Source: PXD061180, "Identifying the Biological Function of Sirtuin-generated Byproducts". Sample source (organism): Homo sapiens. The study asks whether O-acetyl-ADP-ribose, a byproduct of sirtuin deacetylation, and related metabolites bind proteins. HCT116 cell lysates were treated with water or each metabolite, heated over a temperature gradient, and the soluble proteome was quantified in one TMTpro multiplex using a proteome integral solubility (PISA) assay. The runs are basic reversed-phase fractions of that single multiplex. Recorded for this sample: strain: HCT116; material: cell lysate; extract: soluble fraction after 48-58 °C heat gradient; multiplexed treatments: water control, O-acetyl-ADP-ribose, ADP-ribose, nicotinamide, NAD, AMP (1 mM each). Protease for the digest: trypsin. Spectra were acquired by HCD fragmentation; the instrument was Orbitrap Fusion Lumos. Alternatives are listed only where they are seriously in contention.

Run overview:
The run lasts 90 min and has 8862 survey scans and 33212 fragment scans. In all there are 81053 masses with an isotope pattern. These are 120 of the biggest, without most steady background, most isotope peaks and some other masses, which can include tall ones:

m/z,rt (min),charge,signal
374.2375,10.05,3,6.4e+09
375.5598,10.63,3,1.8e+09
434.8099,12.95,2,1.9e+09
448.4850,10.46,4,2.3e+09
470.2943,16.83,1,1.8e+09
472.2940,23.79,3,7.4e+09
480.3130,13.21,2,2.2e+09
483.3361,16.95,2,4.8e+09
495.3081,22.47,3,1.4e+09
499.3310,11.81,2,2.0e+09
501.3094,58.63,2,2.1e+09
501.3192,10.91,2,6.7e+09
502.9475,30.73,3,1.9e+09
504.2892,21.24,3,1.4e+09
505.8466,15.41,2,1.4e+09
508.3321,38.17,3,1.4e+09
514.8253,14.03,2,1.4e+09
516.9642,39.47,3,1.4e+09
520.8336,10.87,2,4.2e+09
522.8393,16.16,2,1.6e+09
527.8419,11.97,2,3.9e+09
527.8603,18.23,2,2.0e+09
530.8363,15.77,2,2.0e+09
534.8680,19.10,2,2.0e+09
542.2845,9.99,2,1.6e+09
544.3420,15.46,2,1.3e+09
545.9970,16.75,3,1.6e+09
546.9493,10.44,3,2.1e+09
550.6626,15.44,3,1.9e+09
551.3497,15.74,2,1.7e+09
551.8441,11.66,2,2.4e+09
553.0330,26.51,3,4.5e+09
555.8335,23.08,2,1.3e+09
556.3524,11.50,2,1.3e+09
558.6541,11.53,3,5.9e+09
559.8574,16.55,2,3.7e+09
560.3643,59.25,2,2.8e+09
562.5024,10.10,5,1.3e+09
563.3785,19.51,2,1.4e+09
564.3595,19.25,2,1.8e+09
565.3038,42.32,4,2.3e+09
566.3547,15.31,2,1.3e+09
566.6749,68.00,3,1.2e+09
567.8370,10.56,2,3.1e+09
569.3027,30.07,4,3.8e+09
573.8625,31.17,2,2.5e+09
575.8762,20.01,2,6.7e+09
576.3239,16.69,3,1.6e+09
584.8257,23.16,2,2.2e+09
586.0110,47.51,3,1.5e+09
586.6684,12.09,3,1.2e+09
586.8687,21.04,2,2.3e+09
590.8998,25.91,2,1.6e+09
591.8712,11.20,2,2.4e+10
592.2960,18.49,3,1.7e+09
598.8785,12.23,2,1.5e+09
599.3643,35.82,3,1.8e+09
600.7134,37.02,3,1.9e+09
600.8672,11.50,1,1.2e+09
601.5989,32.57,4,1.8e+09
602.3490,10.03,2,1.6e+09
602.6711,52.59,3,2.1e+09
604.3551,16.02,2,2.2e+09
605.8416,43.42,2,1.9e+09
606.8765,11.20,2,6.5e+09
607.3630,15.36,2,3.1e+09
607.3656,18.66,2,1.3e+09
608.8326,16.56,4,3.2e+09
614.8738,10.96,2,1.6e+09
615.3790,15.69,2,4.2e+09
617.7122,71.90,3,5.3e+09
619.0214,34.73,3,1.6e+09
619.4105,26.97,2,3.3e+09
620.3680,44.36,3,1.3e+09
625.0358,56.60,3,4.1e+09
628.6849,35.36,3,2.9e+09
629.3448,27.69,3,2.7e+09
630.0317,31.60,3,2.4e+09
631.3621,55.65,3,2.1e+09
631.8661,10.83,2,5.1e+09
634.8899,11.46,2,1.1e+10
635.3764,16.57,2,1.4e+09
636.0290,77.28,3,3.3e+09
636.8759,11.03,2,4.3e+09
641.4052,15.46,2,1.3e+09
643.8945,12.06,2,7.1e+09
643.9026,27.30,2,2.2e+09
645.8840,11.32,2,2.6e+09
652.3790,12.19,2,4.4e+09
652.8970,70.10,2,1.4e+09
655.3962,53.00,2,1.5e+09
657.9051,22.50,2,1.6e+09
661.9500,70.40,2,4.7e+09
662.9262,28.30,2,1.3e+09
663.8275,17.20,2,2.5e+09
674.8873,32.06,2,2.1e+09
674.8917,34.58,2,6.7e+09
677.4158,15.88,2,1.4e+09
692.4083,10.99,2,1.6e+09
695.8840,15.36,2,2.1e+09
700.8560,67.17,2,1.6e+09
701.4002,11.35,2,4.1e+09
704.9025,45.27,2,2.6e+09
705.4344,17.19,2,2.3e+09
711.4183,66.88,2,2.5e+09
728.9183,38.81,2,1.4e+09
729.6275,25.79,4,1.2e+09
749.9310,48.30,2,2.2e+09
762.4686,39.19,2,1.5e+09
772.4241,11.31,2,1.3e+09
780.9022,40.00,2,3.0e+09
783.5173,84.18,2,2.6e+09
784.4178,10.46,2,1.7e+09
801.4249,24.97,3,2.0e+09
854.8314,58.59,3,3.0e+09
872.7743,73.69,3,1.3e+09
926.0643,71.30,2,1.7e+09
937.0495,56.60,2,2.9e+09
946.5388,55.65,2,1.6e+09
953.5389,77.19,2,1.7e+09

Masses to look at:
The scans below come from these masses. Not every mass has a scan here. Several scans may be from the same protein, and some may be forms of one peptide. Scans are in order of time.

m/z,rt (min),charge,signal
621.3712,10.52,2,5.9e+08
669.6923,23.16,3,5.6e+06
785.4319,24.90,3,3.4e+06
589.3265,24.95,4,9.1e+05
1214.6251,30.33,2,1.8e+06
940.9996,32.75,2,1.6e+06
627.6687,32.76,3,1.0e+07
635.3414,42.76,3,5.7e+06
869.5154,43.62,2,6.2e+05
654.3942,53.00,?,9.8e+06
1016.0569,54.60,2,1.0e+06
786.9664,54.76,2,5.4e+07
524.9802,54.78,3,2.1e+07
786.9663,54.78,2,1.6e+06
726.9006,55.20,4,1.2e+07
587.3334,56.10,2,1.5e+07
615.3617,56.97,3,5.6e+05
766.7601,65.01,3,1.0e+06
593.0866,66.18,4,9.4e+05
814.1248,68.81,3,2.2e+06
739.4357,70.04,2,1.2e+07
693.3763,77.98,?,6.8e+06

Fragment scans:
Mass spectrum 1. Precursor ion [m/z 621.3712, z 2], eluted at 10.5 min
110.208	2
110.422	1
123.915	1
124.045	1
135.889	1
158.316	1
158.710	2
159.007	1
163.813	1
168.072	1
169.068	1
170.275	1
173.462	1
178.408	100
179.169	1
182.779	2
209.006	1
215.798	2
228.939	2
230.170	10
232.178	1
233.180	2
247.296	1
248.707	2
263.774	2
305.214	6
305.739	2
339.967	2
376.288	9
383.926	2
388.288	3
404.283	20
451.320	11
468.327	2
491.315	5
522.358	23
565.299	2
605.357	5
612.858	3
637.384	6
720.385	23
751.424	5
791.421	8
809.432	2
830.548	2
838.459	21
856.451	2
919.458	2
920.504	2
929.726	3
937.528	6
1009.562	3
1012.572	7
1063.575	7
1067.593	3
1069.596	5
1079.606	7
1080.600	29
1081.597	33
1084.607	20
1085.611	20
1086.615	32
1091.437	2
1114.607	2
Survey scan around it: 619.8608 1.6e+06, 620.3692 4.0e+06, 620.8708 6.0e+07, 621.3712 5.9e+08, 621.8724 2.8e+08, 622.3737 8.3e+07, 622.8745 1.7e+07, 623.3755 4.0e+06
Plausible peptides:
1. [TMTpro]-VSGGGEK[TMTpro] (0.75)
2. none of these (0.25)
Interpreted peaks: whole tag 305.214, a1+ 376.288, b1+ 404.283, y1+ 451.320, b2+ 491.315, b4+ 605.357, precursor-NH3++ 612.858, y3+ 637.384, y5+ 751.424, b6+ 791.421, y6+ 838.459

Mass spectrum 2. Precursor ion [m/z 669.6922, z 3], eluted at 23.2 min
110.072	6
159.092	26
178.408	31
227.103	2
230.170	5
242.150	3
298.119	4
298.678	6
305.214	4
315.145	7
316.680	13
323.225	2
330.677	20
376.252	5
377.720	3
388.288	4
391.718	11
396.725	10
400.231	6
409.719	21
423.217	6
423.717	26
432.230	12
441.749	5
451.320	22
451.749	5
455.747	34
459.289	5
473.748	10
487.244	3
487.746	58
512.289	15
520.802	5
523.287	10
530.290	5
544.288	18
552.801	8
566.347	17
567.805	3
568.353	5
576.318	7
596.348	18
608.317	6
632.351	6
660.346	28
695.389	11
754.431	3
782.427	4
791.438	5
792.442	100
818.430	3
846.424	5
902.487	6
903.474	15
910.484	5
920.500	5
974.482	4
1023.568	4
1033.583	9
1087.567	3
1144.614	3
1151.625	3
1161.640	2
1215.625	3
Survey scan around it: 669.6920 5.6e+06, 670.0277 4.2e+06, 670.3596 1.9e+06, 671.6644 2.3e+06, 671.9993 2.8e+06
Plausible peptides:
1. [TMTpro]-AM[Oxidation]HWQLQPEDK[TMTpro] (0.99)
Interpreted peaks: immonium H 110.072, immonium W 159.092, int PE 227.103, int QL 242.150, whole tag 305.214, int WQ 315.145, b3++ 330.677, b1+ 376.252, y4++ 396.725, b4++ 423.717, y1+ 451.320, y5-H2O++ 451.749, b2-CH4SO+ 459.289, b5++ 487.746, b2+ 523.287, b6++ 544.288, y2+ 566.347, b3-CH4SO+ 596.348, b7++ 608.317, a3+ 632.351, b3+ 660.346, y3+ 695.389, b4-CH4SO+ 782.427, y4+ 792.442, a4+ 818.430, b4+ 846.424, y5-H2O+ 902.487, y5-NH3+ 903.474, b5-CH4SO+ 910.484, y5+ 920.500, b5+ 974.482, b6-CH4SO+ 1023.568, y6+ 1033.583, b6+ 1087.567, y7-NH3+ 1144.614, b7-CH4SO+ 1151.625, y7+ 1161.640, b7+ 1215.625

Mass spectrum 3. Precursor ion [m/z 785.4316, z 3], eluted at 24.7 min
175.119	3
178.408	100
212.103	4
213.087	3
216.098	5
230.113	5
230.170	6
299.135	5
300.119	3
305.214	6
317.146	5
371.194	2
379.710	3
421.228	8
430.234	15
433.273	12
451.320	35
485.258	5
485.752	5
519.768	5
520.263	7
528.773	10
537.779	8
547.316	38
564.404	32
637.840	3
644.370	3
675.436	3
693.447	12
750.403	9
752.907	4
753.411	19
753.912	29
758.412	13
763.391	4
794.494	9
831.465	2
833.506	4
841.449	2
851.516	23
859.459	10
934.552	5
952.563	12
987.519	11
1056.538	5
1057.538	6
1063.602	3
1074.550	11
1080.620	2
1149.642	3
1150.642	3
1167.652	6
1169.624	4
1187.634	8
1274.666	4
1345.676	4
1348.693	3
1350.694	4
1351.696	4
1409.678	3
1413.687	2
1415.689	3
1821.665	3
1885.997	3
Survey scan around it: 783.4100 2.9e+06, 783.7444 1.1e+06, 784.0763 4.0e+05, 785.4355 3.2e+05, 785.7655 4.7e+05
Plausible peptides:
1. [TMTpro]-QNPNTQSLSQTGTELK[TMTpro] (0.99)
Interpreted peaks: int NP 212.103, int NT 216.098, int TQ 230.113, int TQS-H2O 299.135, whole tag 305.214, int TQS 317.146, b1+ 433.273, y1+ 451.320, b2+ 547.316, y2+ 564.404, b3+ 644.370, y3-H2O+ 675.436, y3+ 693.447, b4+ 758.412, y4+ 794.494, a5+ 831.465, y5-H2O+ 833.506, b5-H2O+ 841.449, y5+ 851.516, b5+ 859.459, y6-H2O+ 934.552, y6+ 952.563, b6+ 987.519, b7-H2O+ 1056.538, b7-H2O+ 13C 1057.538, y7-NH3+ 1063.602, b7+ 1074.550, y7+ 1080.620, y8-H2O+ 1149.642, y8-H2O+ 13C 1150.642, y8+ 1167.652, b8-H2O+ 1169.624, b8+ 1187.634, b9+ 1274.666

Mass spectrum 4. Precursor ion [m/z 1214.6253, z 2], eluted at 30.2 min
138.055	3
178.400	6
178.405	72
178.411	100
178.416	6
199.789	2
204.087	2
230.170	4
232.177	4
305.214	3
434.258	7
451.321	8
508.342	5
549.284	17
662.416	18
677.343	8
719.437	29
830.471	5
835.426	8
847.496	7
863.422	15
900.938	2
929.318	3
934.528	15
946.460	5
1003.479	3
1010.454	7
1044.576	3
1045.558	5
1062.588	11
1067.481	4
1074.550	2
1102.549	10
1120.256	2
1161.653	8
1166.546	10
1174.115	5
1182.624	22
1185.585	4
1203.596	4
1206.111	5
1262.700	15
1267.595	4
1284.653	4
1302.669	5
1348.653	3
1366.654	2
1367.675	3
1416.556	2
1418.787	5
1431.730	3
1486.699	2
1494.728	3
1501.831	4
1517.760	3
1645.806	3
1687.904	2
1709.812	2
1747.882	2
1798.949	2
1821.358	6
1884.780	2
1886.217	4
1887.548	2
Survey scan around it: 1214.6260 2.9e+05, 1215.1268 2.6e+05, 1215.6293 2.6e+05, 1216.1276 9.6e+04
Plausible peptides:
1. [TMTpro]-EDQWM[Oxidation]GVTVQSQGPGGK[TMTpro] (0.99)
Interpreted peaks: whole tag 305.214, b1+ 434.258, y1+ 451.321, y2+ 508.342, b2+ 549.284, y4+ 662.416, b3+ 677.343, y5+ 719.437, y6-NH3+ 830.471, a4+ 835.426, y6+ 847.496, b4+ 863.422, y7+ 934.528, b5-CH4SO+ 946.460, b6-CH4SO+ 1003.479, b5+ 1010.454, y8-H2O+ 1044.576, y8-NH3+ 1045.558, y8+ 1062.588, b6+ 1067.481, b7-CH4SO+ 1102.549, y9+ 1161.653, b7+ 1166.546, precursor-CH4SO++ 1182.624, b8-CH4SO+ 1203.596, precursor-NH3++ 1206.111, y10+ 1262.700, b8+ 1267.595, b9-CH4SO+ 1302.669, b9-H2O+ 1348.653, b9+ 1366.654, y12+ 1418.787, b10+ 1494.728, y13-CH4SO+ 1501.831, b11-CH4SO+ 1517.760, b12-CH4SO+ 1645.806, y14-CH4SO+ 1687.904, b12+ 1709.812

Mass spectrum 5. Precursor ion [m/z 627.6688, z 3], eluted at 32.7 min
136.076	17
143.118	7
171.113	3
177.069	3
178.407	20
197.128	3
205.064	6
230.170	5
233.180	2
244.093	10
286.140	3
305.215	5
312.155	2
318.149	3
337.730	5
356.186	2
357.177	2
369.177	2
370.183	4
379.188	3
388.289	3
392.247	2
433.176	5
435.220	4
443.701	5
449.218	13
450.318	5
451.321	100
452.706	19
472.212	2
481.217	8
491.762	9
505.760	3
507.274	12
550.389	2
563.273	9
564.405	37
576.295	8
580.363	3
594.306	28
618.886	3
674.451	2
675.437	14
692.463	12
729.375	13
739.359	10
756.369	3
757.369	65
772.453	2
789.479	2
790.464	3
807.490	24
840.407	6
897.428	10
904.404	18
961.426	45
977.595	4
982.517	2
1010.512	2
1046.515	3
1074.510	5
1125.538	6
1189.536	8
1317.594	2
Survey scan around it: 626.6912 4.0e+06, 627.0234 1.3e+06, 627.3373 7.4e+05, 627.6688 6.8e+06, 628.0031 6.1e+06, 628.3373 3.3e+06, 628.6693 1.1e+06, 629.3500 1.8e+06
Plausible peptides:
1. [TMTpro]-SDSYM[Oxidation]GLDQIK[TMTpro] (0.99)
Interpreted peaks: immonium Y 136.076, int GL-CO 143.118, int GL 171.113, int M[Oxidation]G-CO 177.069, int M[Oxidation]G 205.064, int DQ 244.093, int GLD 286.140, whole tag 305.215, int M[Oxidation]GL 318.149, int LDQ 357.177, b1+ 392.247, int M[Oxidation]GLD 433.176, y1+ 451.321, b2+ 507.274, y2+ 564.405, b3-H2O+ 576.295, b3+ 594.306, y3-H2O+ 674.451, y3-NH3+ 675.437, y3+ 692.463, a4+ 729.375, b4-H2O+ 739.359, b4+ 757.369, y4-H2O+ 789.479, y4-NH3+ 790.464, y4+ 807.490, b5-CH4SO+ 840.407, b6-CH4SO+ 897.428, b5+ 904.404, b6+ 961.426, y6+ 977.595, b7-CH4SO+ 1010.512, a7+ 1046.515, b7+ 1074.510, b8-CH4SO+ 1125.538, b8+ 1189.536, b9+ 1317.594

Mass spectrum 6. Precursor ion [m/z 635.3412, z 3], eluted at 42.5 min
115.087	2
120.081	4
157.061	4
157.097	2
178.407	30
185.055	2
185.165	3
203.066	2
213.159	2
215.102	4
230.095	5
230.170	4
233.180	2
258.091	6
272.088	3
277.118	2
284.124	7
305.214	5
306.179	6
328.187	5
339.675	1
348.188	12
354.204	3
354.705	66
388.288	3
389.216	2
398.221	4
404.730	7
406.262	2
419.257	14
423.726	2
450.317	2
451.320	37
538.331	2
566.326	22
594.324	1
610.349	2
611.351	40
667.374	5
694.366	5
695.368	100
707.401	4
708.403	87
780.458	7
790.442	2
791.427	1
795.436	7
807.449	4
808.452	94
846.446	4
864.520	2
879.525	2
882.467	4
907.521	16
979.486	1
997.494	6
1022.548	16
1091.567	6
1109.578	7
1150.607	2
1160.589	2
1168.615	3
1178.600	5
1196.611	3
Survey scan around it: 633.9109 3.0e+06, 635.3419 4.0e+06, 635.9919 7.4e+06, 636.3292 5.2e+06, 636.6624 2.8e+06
Plausible peptides:
1. [TMTpro]-NFELVDSSPC[Carbamidomethyl]K[TMTpro] (0.99)
Interpreted peaks: immonium F 120.081, int DS-H2O 185.055, int LV-CO 185.165, int DS 203.066, int LV 213.159, int VD 215.102, int PC[Carbamidomethyl]-CO 230.095, int PC[Carbamidomethyl] 258.091, int FE 277.118, whole tag 305.214, y2++ 306.179, int LVD 328.187, y3++ 354.705, y4-H2O++ 389.216, y4++ 398.221, b1+ 419.257, y1+ 451.320, a2+ 538.331, b2+ 566.326, y2-NH3+ 594.324, y2+ 611.351, a3+ 667.374, b3+ 695.368, y3+ 708.403, a4+ 780.458, b4-H2O+ 790.442, b4-NH3+ 791.427, y4+ 795.436, b4+ 808.452, a5+ 879.525, y5+ 882.467, b5+ 907.521, y6-H2O+ 979.486, y6+ 997.494, b6+ 1022.548, b7-H2O+ 1091.567, b7+ 1109.578, a8+ 1168.615, b8-H2O+ 1178.600, b8+ 1196.611

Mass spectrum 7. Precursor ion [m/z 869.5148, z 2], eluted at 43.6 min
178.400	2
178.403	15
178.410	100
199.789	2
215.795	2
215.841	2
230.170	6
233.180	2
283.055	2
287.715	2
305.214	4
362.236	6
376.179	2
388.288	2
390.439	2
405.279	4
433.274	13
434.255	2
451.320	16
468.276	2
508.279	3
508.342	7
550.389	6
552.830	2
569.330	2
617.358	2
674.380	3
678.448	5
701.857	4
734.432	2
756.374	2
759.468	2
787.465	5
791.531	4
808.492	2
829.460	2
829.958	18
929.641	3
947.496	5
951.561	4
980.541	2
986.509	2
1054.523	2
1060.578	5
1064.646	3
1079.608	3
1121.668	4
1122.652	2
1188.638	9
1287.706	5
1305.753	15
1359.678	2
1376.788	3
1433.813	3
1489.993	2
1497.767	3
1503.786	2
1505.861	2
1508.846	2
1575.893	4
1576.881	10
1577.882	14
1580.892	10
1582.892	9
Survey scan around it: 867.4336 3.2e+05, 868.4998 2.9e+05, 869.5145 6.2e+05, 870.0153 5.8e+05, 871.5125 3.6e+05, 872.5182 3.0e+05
Plausible peptides:
1. [TMTpro]-GAPSGIC[Carbamidomethyl]LQVK[TMTpro] (0.99)
Interpreted peaks: whole tag 305.214, b1+ 362.236, a2+ 405.279, b2+ 433.274, y1+ 451.320, y2+ 550.389, y7-NH3++ 552.830, b4+ 617.358, b5+ 674.380, y3+ 678.448, a6+ 759.468, b6+ 787.465, y4+ 791.531, b7+ 947.496, y5+ 951.561, b8+ 1060.578, y6+ 1064.646, y7+ 1121.668, b9+ 1188.638, b10+ 1287.706, y9+ 1305.753, y10+ 1376.788

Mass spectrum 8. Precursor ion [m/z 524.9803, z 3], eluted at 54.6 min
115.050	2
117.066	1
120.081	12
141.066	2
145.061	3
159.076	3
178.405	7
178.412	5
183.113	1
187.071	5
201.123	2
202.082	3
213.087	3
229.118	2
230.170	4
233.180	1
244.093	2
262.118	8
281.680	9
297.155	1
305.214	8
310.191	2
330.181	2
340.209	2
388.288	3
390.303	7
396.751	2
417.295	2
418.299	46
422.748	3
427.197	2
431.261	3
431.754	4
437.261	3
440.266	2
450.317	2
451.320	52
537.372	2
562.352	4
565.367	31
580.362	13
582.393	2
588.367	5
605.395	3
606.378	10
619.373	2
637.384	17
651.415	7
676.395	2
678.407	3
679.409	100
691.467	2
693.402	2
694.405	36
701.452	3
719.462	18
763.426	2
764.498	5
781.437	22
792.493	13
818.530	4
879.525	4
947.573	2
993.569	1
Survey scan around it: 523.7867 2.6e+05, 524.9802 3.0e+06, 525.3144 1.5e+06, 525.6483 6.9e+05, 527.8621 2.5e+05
Plausible peptides:
1. [TMTpro]-IFNLSGGEK[TMTpro] (0.99)
Interpreted peaks: int GG 115.050, int SG-CO 117.066, immonium F 120.081, int SG 145.061, int GE-CO 159.076, int LS-H2O 183.113, int GE 187.071, int LS 201.123, int SGG 202.082, int GGE 244.093, int FN 262.118, y2-H2O++ 281.680, whole tag 305.214, y3-H2O++ 310.191, a1+ 390.303, b1+ 418.299, y1+ 451.320, a2+ 537.372, y2-H2O+ 562.352, b2+ 565.367, y2+ 580.362, y3-H2O+ 619.373, y3+ 637.384, a3+ 651.415, y4-H2O+ 676.395, b3+ 679.409, y4+ 694.405, y5-H2O+ 763.426, a4+ 764.498, y5+ 781.437, b4+ 792.493, b5+ 879.525, b7+ 993.569

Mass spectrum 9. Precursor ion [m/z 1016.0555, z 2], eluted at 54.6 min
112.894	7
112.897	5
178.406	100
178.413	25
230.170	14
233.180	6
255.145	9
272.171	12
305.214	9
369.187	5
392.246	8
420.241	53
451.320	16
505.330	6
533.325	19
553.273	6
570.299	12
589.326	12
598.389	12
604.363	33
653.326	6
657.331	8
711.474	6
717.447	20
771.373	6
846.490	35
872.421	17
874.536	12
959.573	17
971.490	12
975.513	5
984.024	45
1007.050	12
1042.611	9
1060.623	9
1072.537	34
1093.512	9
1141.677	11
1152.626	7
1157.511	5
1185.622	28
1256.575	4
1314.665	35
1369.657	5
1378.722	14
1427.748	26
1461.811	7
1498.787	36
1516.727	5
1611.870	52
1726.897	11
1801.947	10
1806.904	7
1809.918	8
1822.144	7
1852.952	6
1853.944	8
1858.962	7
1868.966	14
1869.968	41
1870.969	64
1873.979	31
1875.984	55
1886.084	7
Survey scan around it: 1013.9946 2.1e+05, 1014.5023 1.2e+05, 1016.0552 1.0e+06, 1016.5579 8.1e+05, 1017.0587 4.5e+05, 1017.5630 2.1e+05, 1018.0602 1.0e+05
Plausible peptides:
1. [TMTpro]-DIALEITVTNSPSNPR (0.99)
Interpreted peaks: y2-NH3+ 255.145, y2+ 272.171, whole tag 305.214, y3-NH3+ 369.187, a1+ 392.246, b1+ 420.241, a2+ 505.330, b2+ 533.325, y5-NH3+ 553.273, y5+ 570.299, b3+ 604.363, y6+ 657.331, b4+ 717.447, y7+ 771.373, b5+ 846.490, y8+ 872.421, b6+ 959.573, y9+ 971.490, precursor-H2O++ 1007.050, b7-H2O+ 1042.611, b7+ 1060.623, y10+ 1072.537, b8-H2O+ 1141.677, y11+ 1185.622, y12+ 1314.665, y13+ 1427.748, b11+ 1461.811, y14+ 1498.787, y15+ 1611.870

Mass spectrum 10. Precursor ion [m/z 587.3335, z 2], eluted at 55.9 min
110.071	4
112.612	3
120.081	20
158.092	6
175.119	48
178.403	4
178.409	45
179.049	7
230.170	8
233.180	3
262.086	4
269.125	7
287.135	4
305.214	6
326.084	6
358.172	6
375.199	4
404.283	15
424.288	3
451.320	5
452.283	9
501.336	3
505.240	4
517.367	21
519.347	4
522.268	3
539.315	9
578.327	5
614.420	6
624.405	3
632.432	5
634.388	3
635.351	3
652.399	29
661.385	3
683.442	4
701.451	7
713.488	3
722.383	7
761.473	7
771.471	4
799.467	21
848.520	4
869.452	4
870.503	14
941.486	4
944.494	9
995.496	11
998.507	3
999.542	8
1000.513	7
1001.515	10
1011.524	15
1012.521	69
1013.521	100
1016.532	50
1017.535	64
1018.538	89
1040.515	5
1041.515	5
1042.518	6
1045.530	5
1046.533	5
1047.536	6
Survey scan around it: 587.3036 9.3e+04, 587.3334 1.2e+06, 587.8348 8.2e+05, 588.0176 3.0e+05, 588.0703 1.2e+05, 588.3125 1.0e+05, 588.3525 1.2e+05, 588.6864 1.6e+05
Plausible peptides:
1. [TMTpro]-FSLFAER (0.99)
Interpreted peaks: immonium F 120.081, y1-NH3+ 158.092, y1+ 175.119, y2-NH3+ 287.135, whole tag 305.214, y3-NH3+ 358.172, y3+ 375.199, a1+ 424.288, b1+ 452.283, y4-NH3+ 505.240, y4+ 522.268, b2+ 539.315, precursor-H2O++ 578.327, a3+ 624.405, b3-H2O+ 634.388, y5+ 635.351, b3+ 652.399, y6+ 722.383, a4+ 771.471, b4+ 799.467, b5+ 870.503, b6+ 999.542

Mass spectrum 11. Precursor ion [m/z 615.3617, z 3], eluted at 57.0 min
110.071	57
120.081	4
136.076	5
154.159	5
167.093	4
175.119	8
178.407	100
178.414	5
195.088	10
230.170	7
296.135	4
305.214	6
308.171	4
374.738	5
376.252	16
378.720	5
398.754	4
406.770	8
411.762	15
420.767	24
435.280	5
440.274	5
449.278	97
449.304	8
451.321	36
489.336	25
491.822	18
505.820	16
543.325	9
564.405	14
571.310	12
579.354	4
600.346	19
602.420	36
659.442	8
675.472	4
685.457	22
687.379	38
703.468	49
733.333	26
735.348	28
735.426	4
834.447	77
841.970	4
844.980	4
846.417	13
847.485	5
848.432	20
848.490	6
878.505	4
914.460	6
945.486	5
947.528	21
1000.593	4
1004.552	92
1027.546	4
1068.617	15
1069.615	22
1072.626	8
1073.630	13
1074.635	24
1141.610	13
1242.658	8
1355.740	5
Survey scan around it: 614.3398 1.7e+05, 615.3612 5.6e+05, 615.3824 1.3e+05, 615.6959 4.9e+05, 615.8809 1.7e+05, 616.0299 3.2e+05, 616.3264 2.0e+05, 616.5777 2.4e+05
Plausible peptides:
1. [TMTpro]-AILTHGIFSGPAISR (0.99)
Interpreted peaks: immonium H 110.071, immonium F 120.081, int HG-CO 167.093, y1+ 175.119, int HG 195.088, int THG 296.135, whole tag 305.214, int HGI 308.171, b1+ 376.252, b5-H2O++ 411.762, b5++ 420.767, b6-H2O++ 440.274, b6++ 449.278, b2+ 489.336, b7++ 505.820, y5+ 543.325, y11++ 571.310, b8++ 579.354, y6+ 600.346, b3+ 602.420, a4+ 675.472, b4-H2O+ 685.457, y7+ 687.379, b4+ 703.468, b12++ 735.426, y8+ 834.447, y9+ 947.528, y10+ 1004.552, y11+ 1141.610, y12+ 1242.658, y13+ 1355.740

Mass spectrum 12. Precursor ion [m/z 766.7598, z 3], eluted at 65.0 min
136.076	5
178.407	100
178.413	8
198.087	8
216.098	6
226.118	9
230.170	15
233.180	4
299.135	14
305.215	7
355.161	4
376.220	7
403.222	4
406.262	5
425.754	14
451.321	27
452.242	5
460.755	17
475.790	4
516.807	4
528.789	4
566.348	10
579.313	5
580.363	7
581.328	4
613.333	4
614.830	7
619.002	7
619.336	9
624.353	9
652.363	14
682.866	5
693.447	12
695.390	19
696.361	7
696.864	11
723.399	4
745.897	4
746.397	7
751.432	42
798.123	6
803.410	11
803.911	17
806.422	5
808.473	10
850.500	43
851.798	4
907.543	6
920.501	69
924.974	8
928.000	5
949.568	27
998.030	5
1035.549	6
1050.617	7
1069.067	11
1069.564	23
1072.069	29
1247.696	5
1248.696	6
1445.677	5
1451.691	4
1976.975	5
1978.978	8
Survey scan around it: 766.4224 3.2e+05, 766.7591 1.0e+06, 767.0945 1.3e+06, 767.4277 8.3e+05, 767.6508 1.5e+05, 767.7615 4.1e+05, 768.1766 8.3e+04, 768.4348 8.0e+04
Plausible peptides:
1. [TMTpro]-FEAVVVTNTIPQEDK[TMTpro] (0.90)
Interpreted peaks: whole tag 305.215, int PQE 355.161, y4-H2O++ 403.222, y1+ 451.321, y5-NH3++ 452.242, y5++ 460.755, y2+ 566.348, b2+ 581.328, b3+ 652.363, y3+ 695.390, b4+ 751.432, y4-NH3+ 806.422, b5+ 850.500, y5+ 920.501, b6+ 949.568, b7+ 1050.617, b9-H2O+ 1247.696, b9-H2O+ 13C 1248.696

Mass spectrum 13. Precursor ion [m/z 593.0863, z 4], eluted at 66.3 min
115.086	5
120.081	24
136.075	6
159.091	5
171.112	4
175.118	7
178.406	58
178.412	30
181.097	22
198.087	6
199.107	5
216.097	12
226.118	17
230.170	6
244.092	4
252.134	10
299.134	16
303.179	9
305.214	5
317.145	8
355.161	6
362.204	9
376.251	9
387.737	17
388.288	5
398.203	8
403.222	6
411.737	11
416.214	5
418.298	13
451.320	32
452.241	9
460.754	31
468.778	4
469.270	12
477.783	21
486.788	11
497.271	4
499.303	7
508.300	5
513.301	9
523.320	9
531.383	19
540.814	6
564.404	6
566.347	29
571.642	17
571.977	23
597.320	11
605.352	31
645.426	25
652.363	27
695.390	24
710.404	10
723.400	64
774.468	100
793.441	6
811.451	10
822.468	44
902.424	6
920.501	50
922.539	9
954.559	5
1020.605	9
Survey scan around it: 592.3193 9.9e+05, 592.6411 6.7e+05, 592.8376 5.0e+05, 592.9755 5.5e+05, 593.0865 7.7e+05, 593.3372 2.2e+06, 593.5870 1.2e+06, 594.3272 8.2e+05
Compared with scan 12, the neutral mass is about 71.06 Da heavier. Shared peaks include that scan's y1+, y2+, y3+, y5+ and y5++. Shifted by that mass: that scan's b6+ to 1020.605 (b7+ here).
Plausible peptides:
1. [TMTpro]-AFEAVVVTNTIPQEDK[TMTpro] (0.99)
Interpreted peaks: immonium F 120.081, int TNT-H2O 299.134, whole tag 305.214, int TNT 317.145, int PQE 355.161, b1+ 376.251, y4-H2O++ 403.222, int VTNT 416.214, y1+ 451.320, y5-NH3++ 452.241, y5++ 460.754, b2+ 523.320, y2+ 566.347, b3+ 652.363, y3+ 695.390, b4+ 723.400, b5+ 822.468, y5+ 920.501, b7+ 1020.605

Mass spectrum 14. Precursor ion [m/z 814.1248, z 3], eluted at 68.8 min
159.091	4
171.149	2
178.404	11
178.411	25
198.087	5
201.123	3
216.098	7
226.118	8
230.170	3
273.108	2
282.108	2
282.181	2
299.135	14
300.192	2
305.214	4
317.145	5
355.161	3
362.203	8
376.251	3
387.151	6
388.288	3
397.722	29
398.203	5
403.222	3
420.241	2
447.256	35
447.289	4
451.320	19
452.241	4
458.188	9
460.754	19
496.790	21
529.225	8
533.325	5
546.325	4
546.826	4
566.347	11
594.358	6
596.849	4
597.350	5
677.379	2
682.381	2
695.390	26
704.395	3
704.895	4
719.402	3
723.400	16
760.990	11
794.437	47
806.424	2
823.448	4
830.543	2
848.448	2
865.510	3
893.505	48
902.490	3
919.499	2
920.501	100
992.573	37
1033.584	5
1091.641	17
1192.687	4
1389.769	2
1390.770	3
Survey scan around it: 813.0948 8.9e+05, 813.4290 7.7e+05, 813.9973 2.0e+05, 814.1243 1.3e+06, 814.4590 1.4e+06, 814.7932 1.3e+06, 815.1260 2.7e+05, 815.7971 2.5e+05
Compared with scan 13, this peptide measures about 71.04 Da heavier. The peaks in common include scan 13's b1+, y1+, y2+, y3+, y5+ and y5++. Moved by the same mass: scan 13's b2+ to 594.358 (b3+ here), b3+ to 723.400 (b4+ here), b4+ to 794.437 (b5+ here), b5+ to 893.505 (b6+ here), b7+ to 1091.641 (b8+ here).
Plausible peptides:
1. [TMTpro]-AAFEAVVVTNTIPQEDK[TMTpro] (0.99)
Interpreted peaks: int TN-H2O 198.087, int VT 201.123, int TN 216.098, int PQ 226.118, int VVT-H2O 282.181, int TNT-H2O 299.135, int VVT 300.192, whole tag 305.214, int TNT 317.145, int PQE 355.161, b1+ 376.251, y4-H2O++ 403.222, b2+ 447.289, y1+ 451.320, y5-NH3++ 452.241, y5++ 460.754, y2+ 566.347, b3+ 594.358, y3-H2O+ 677.379, y3+ 695.390, b4+ 723.400, b5+ 794.437, y4-NH3+ 806.424, y4+ 823.448, a6+ 865.510, b6+ 893.505, y5-H2O+ 902.490, y5+ 920.501, b7+ 992.573, y6+ 1033.584, b8+ 1091.641, b9+ 1192.687, b11-H2O+ 1389.769, b11-H2O+ 13C 1390.770

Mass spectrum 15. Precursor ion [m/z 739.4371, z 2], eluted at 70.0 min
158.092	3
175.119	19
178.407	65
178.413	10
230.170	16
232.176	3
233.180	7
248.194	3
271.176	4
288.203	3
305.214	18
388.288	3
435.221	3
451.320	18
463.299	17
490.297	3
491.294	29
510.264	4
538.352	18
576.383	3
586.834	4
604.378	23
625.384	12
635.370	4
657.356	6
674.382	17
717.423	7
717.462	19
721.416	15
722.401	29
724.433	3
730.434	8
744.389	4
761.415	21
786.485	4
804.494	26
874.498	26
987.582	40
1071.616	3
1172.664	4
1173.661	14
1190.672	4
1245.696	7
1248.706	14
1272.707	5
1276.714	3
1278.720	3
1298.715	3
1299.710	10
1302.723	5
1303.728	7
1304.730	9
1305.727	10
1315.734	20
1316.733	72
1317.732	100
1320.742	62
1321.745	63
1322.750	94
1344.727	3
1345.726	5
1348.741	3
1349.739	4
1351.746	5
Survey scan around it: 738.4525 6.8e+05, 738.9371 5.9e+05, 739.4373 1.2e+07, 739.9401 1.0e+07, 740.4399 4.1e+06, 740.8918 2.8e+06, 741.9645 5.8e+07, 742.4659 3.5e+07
Plausible peptides:
1. [TMTpro]-WLLSPSTTLR (0.99)
Interpreted peaks: y1-NH3+ 158.092, y1+ 175.119, y2-NH3+ 271.176, y2+ 288.203, whole tag 305.214, a1+ 463.299, y4+ 490.297, b1+ 491.294, a2+ 576.383, b2+ 604.378, y6-NH3+ 657.356, y6+ 674.382, b3+ 717.462, precursor-H2O++ 730.434, y7-NH3+ 744.389, y7+ 761.415, b4-H2O+ 786.485, b4+ 804.494, y8+ 874.498, y9+ 987.582, b7-H2O+ 1071.616, b8-H2O+ 1172.664, b8+ 1190.672

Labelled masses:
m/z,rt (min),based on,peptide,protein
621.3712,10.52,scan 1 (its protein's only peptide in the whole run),[TMTpro]-VSGGGEK[TMTpro] (uncertain),"MYO1F, if the peptide is right (rests on one peptide)"
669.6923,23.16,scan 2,[TMTpro]-AM[Oxidation]HWQLQPEDK[TMTpro],ITGA6
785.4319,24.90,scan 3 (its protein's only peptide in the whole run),[TMTpro]-QNPNTQSLSQTGTELK[TMTpro],DDX11 (or a close relative) (rests on one peptide)
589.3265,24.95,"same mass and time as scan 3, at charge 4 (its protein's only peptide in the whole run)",[TMTpro]-QNPNTQSLSQTGTELK[TMTpro],DDX11 (or a close relative) (rests on one peptide)
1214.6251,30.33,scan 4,[TMTpro]-EDQWM[Oxidation]GVTVQSQGPGGK[TMTpro],ITGA6
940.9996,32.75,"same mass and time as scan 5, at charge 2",[TMTpro]-SDSYM[Oxidation]GLDQIK[TMTpro],SEC63
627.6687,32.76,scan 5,[TMTpro]-SDSYM[Oxidation]GLDQIK[TMTpro],SEC63
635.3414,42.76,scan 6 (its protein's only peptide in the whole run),[TMTpro]-NFELVDSSPC[Carbamidomethyl]K[TMTpro],MASTL (rests on one peptide)
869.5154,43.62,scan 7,[TMTpro]-GAPSGIC[Carbamidomethyl]LQVK[TMTpro],ITGA6
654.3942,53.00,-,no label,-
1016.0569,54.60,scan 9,[TMTpro]-DIALEITVTNSPSNPR,ITGA6
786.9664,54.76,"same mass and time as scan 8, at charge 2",[TMTpro]-IFNLSGGEK[TMTpro],SMC4
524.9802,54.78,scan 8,[TMTpro]-IFNLSGGEK[TMTpro],SMC4
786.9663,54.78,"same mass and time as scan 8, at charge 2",[TMTpro]-IFNLSGGEK[TMTpro],SMC4
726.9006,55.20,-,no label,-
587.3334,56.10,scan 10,[TMTpro]-FSLFAER,ITGA6
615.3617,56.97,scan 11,[TMTpro]-AILTHGIFSGPAISR,PRPS2 (or a close relative)
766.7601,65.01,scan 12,[TMTpro]-FEAVVVTNTIPQEDK[TMTpro],PRPS2 (or a close relative)
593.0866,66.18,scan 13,[TMTpro]-AFEAVVVTNTIPQEDK[TMTpro],PRPS2
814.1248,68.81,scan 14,[TMTpro]-AAFEAVVVTNTIPQEDK[TMTpro],PRPS2
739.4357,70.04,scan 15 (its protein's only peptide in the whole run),[TMTpro]-WLLSPSTTLR,PADI2 (rests on one peptide)
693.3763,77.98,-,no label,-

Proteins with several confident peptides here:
- Scans 2, 4, 7, 9 and 10: 5 peptides of Integrin alpha-6 (ITGA6, P23229). These scans cover residues 49-59, 111-127, 529-539, 710-725 and 954-960 of its 1130 residues.
- Scans 11, 12, 13 and 14: 4 peptides of Ribose-phosphate pyrophosphokinase 2 (PRPS2, P11908). These scans cover residues 246-260 and 264-280 of its 318 residues. 2 of the peptides could also come from a close relative.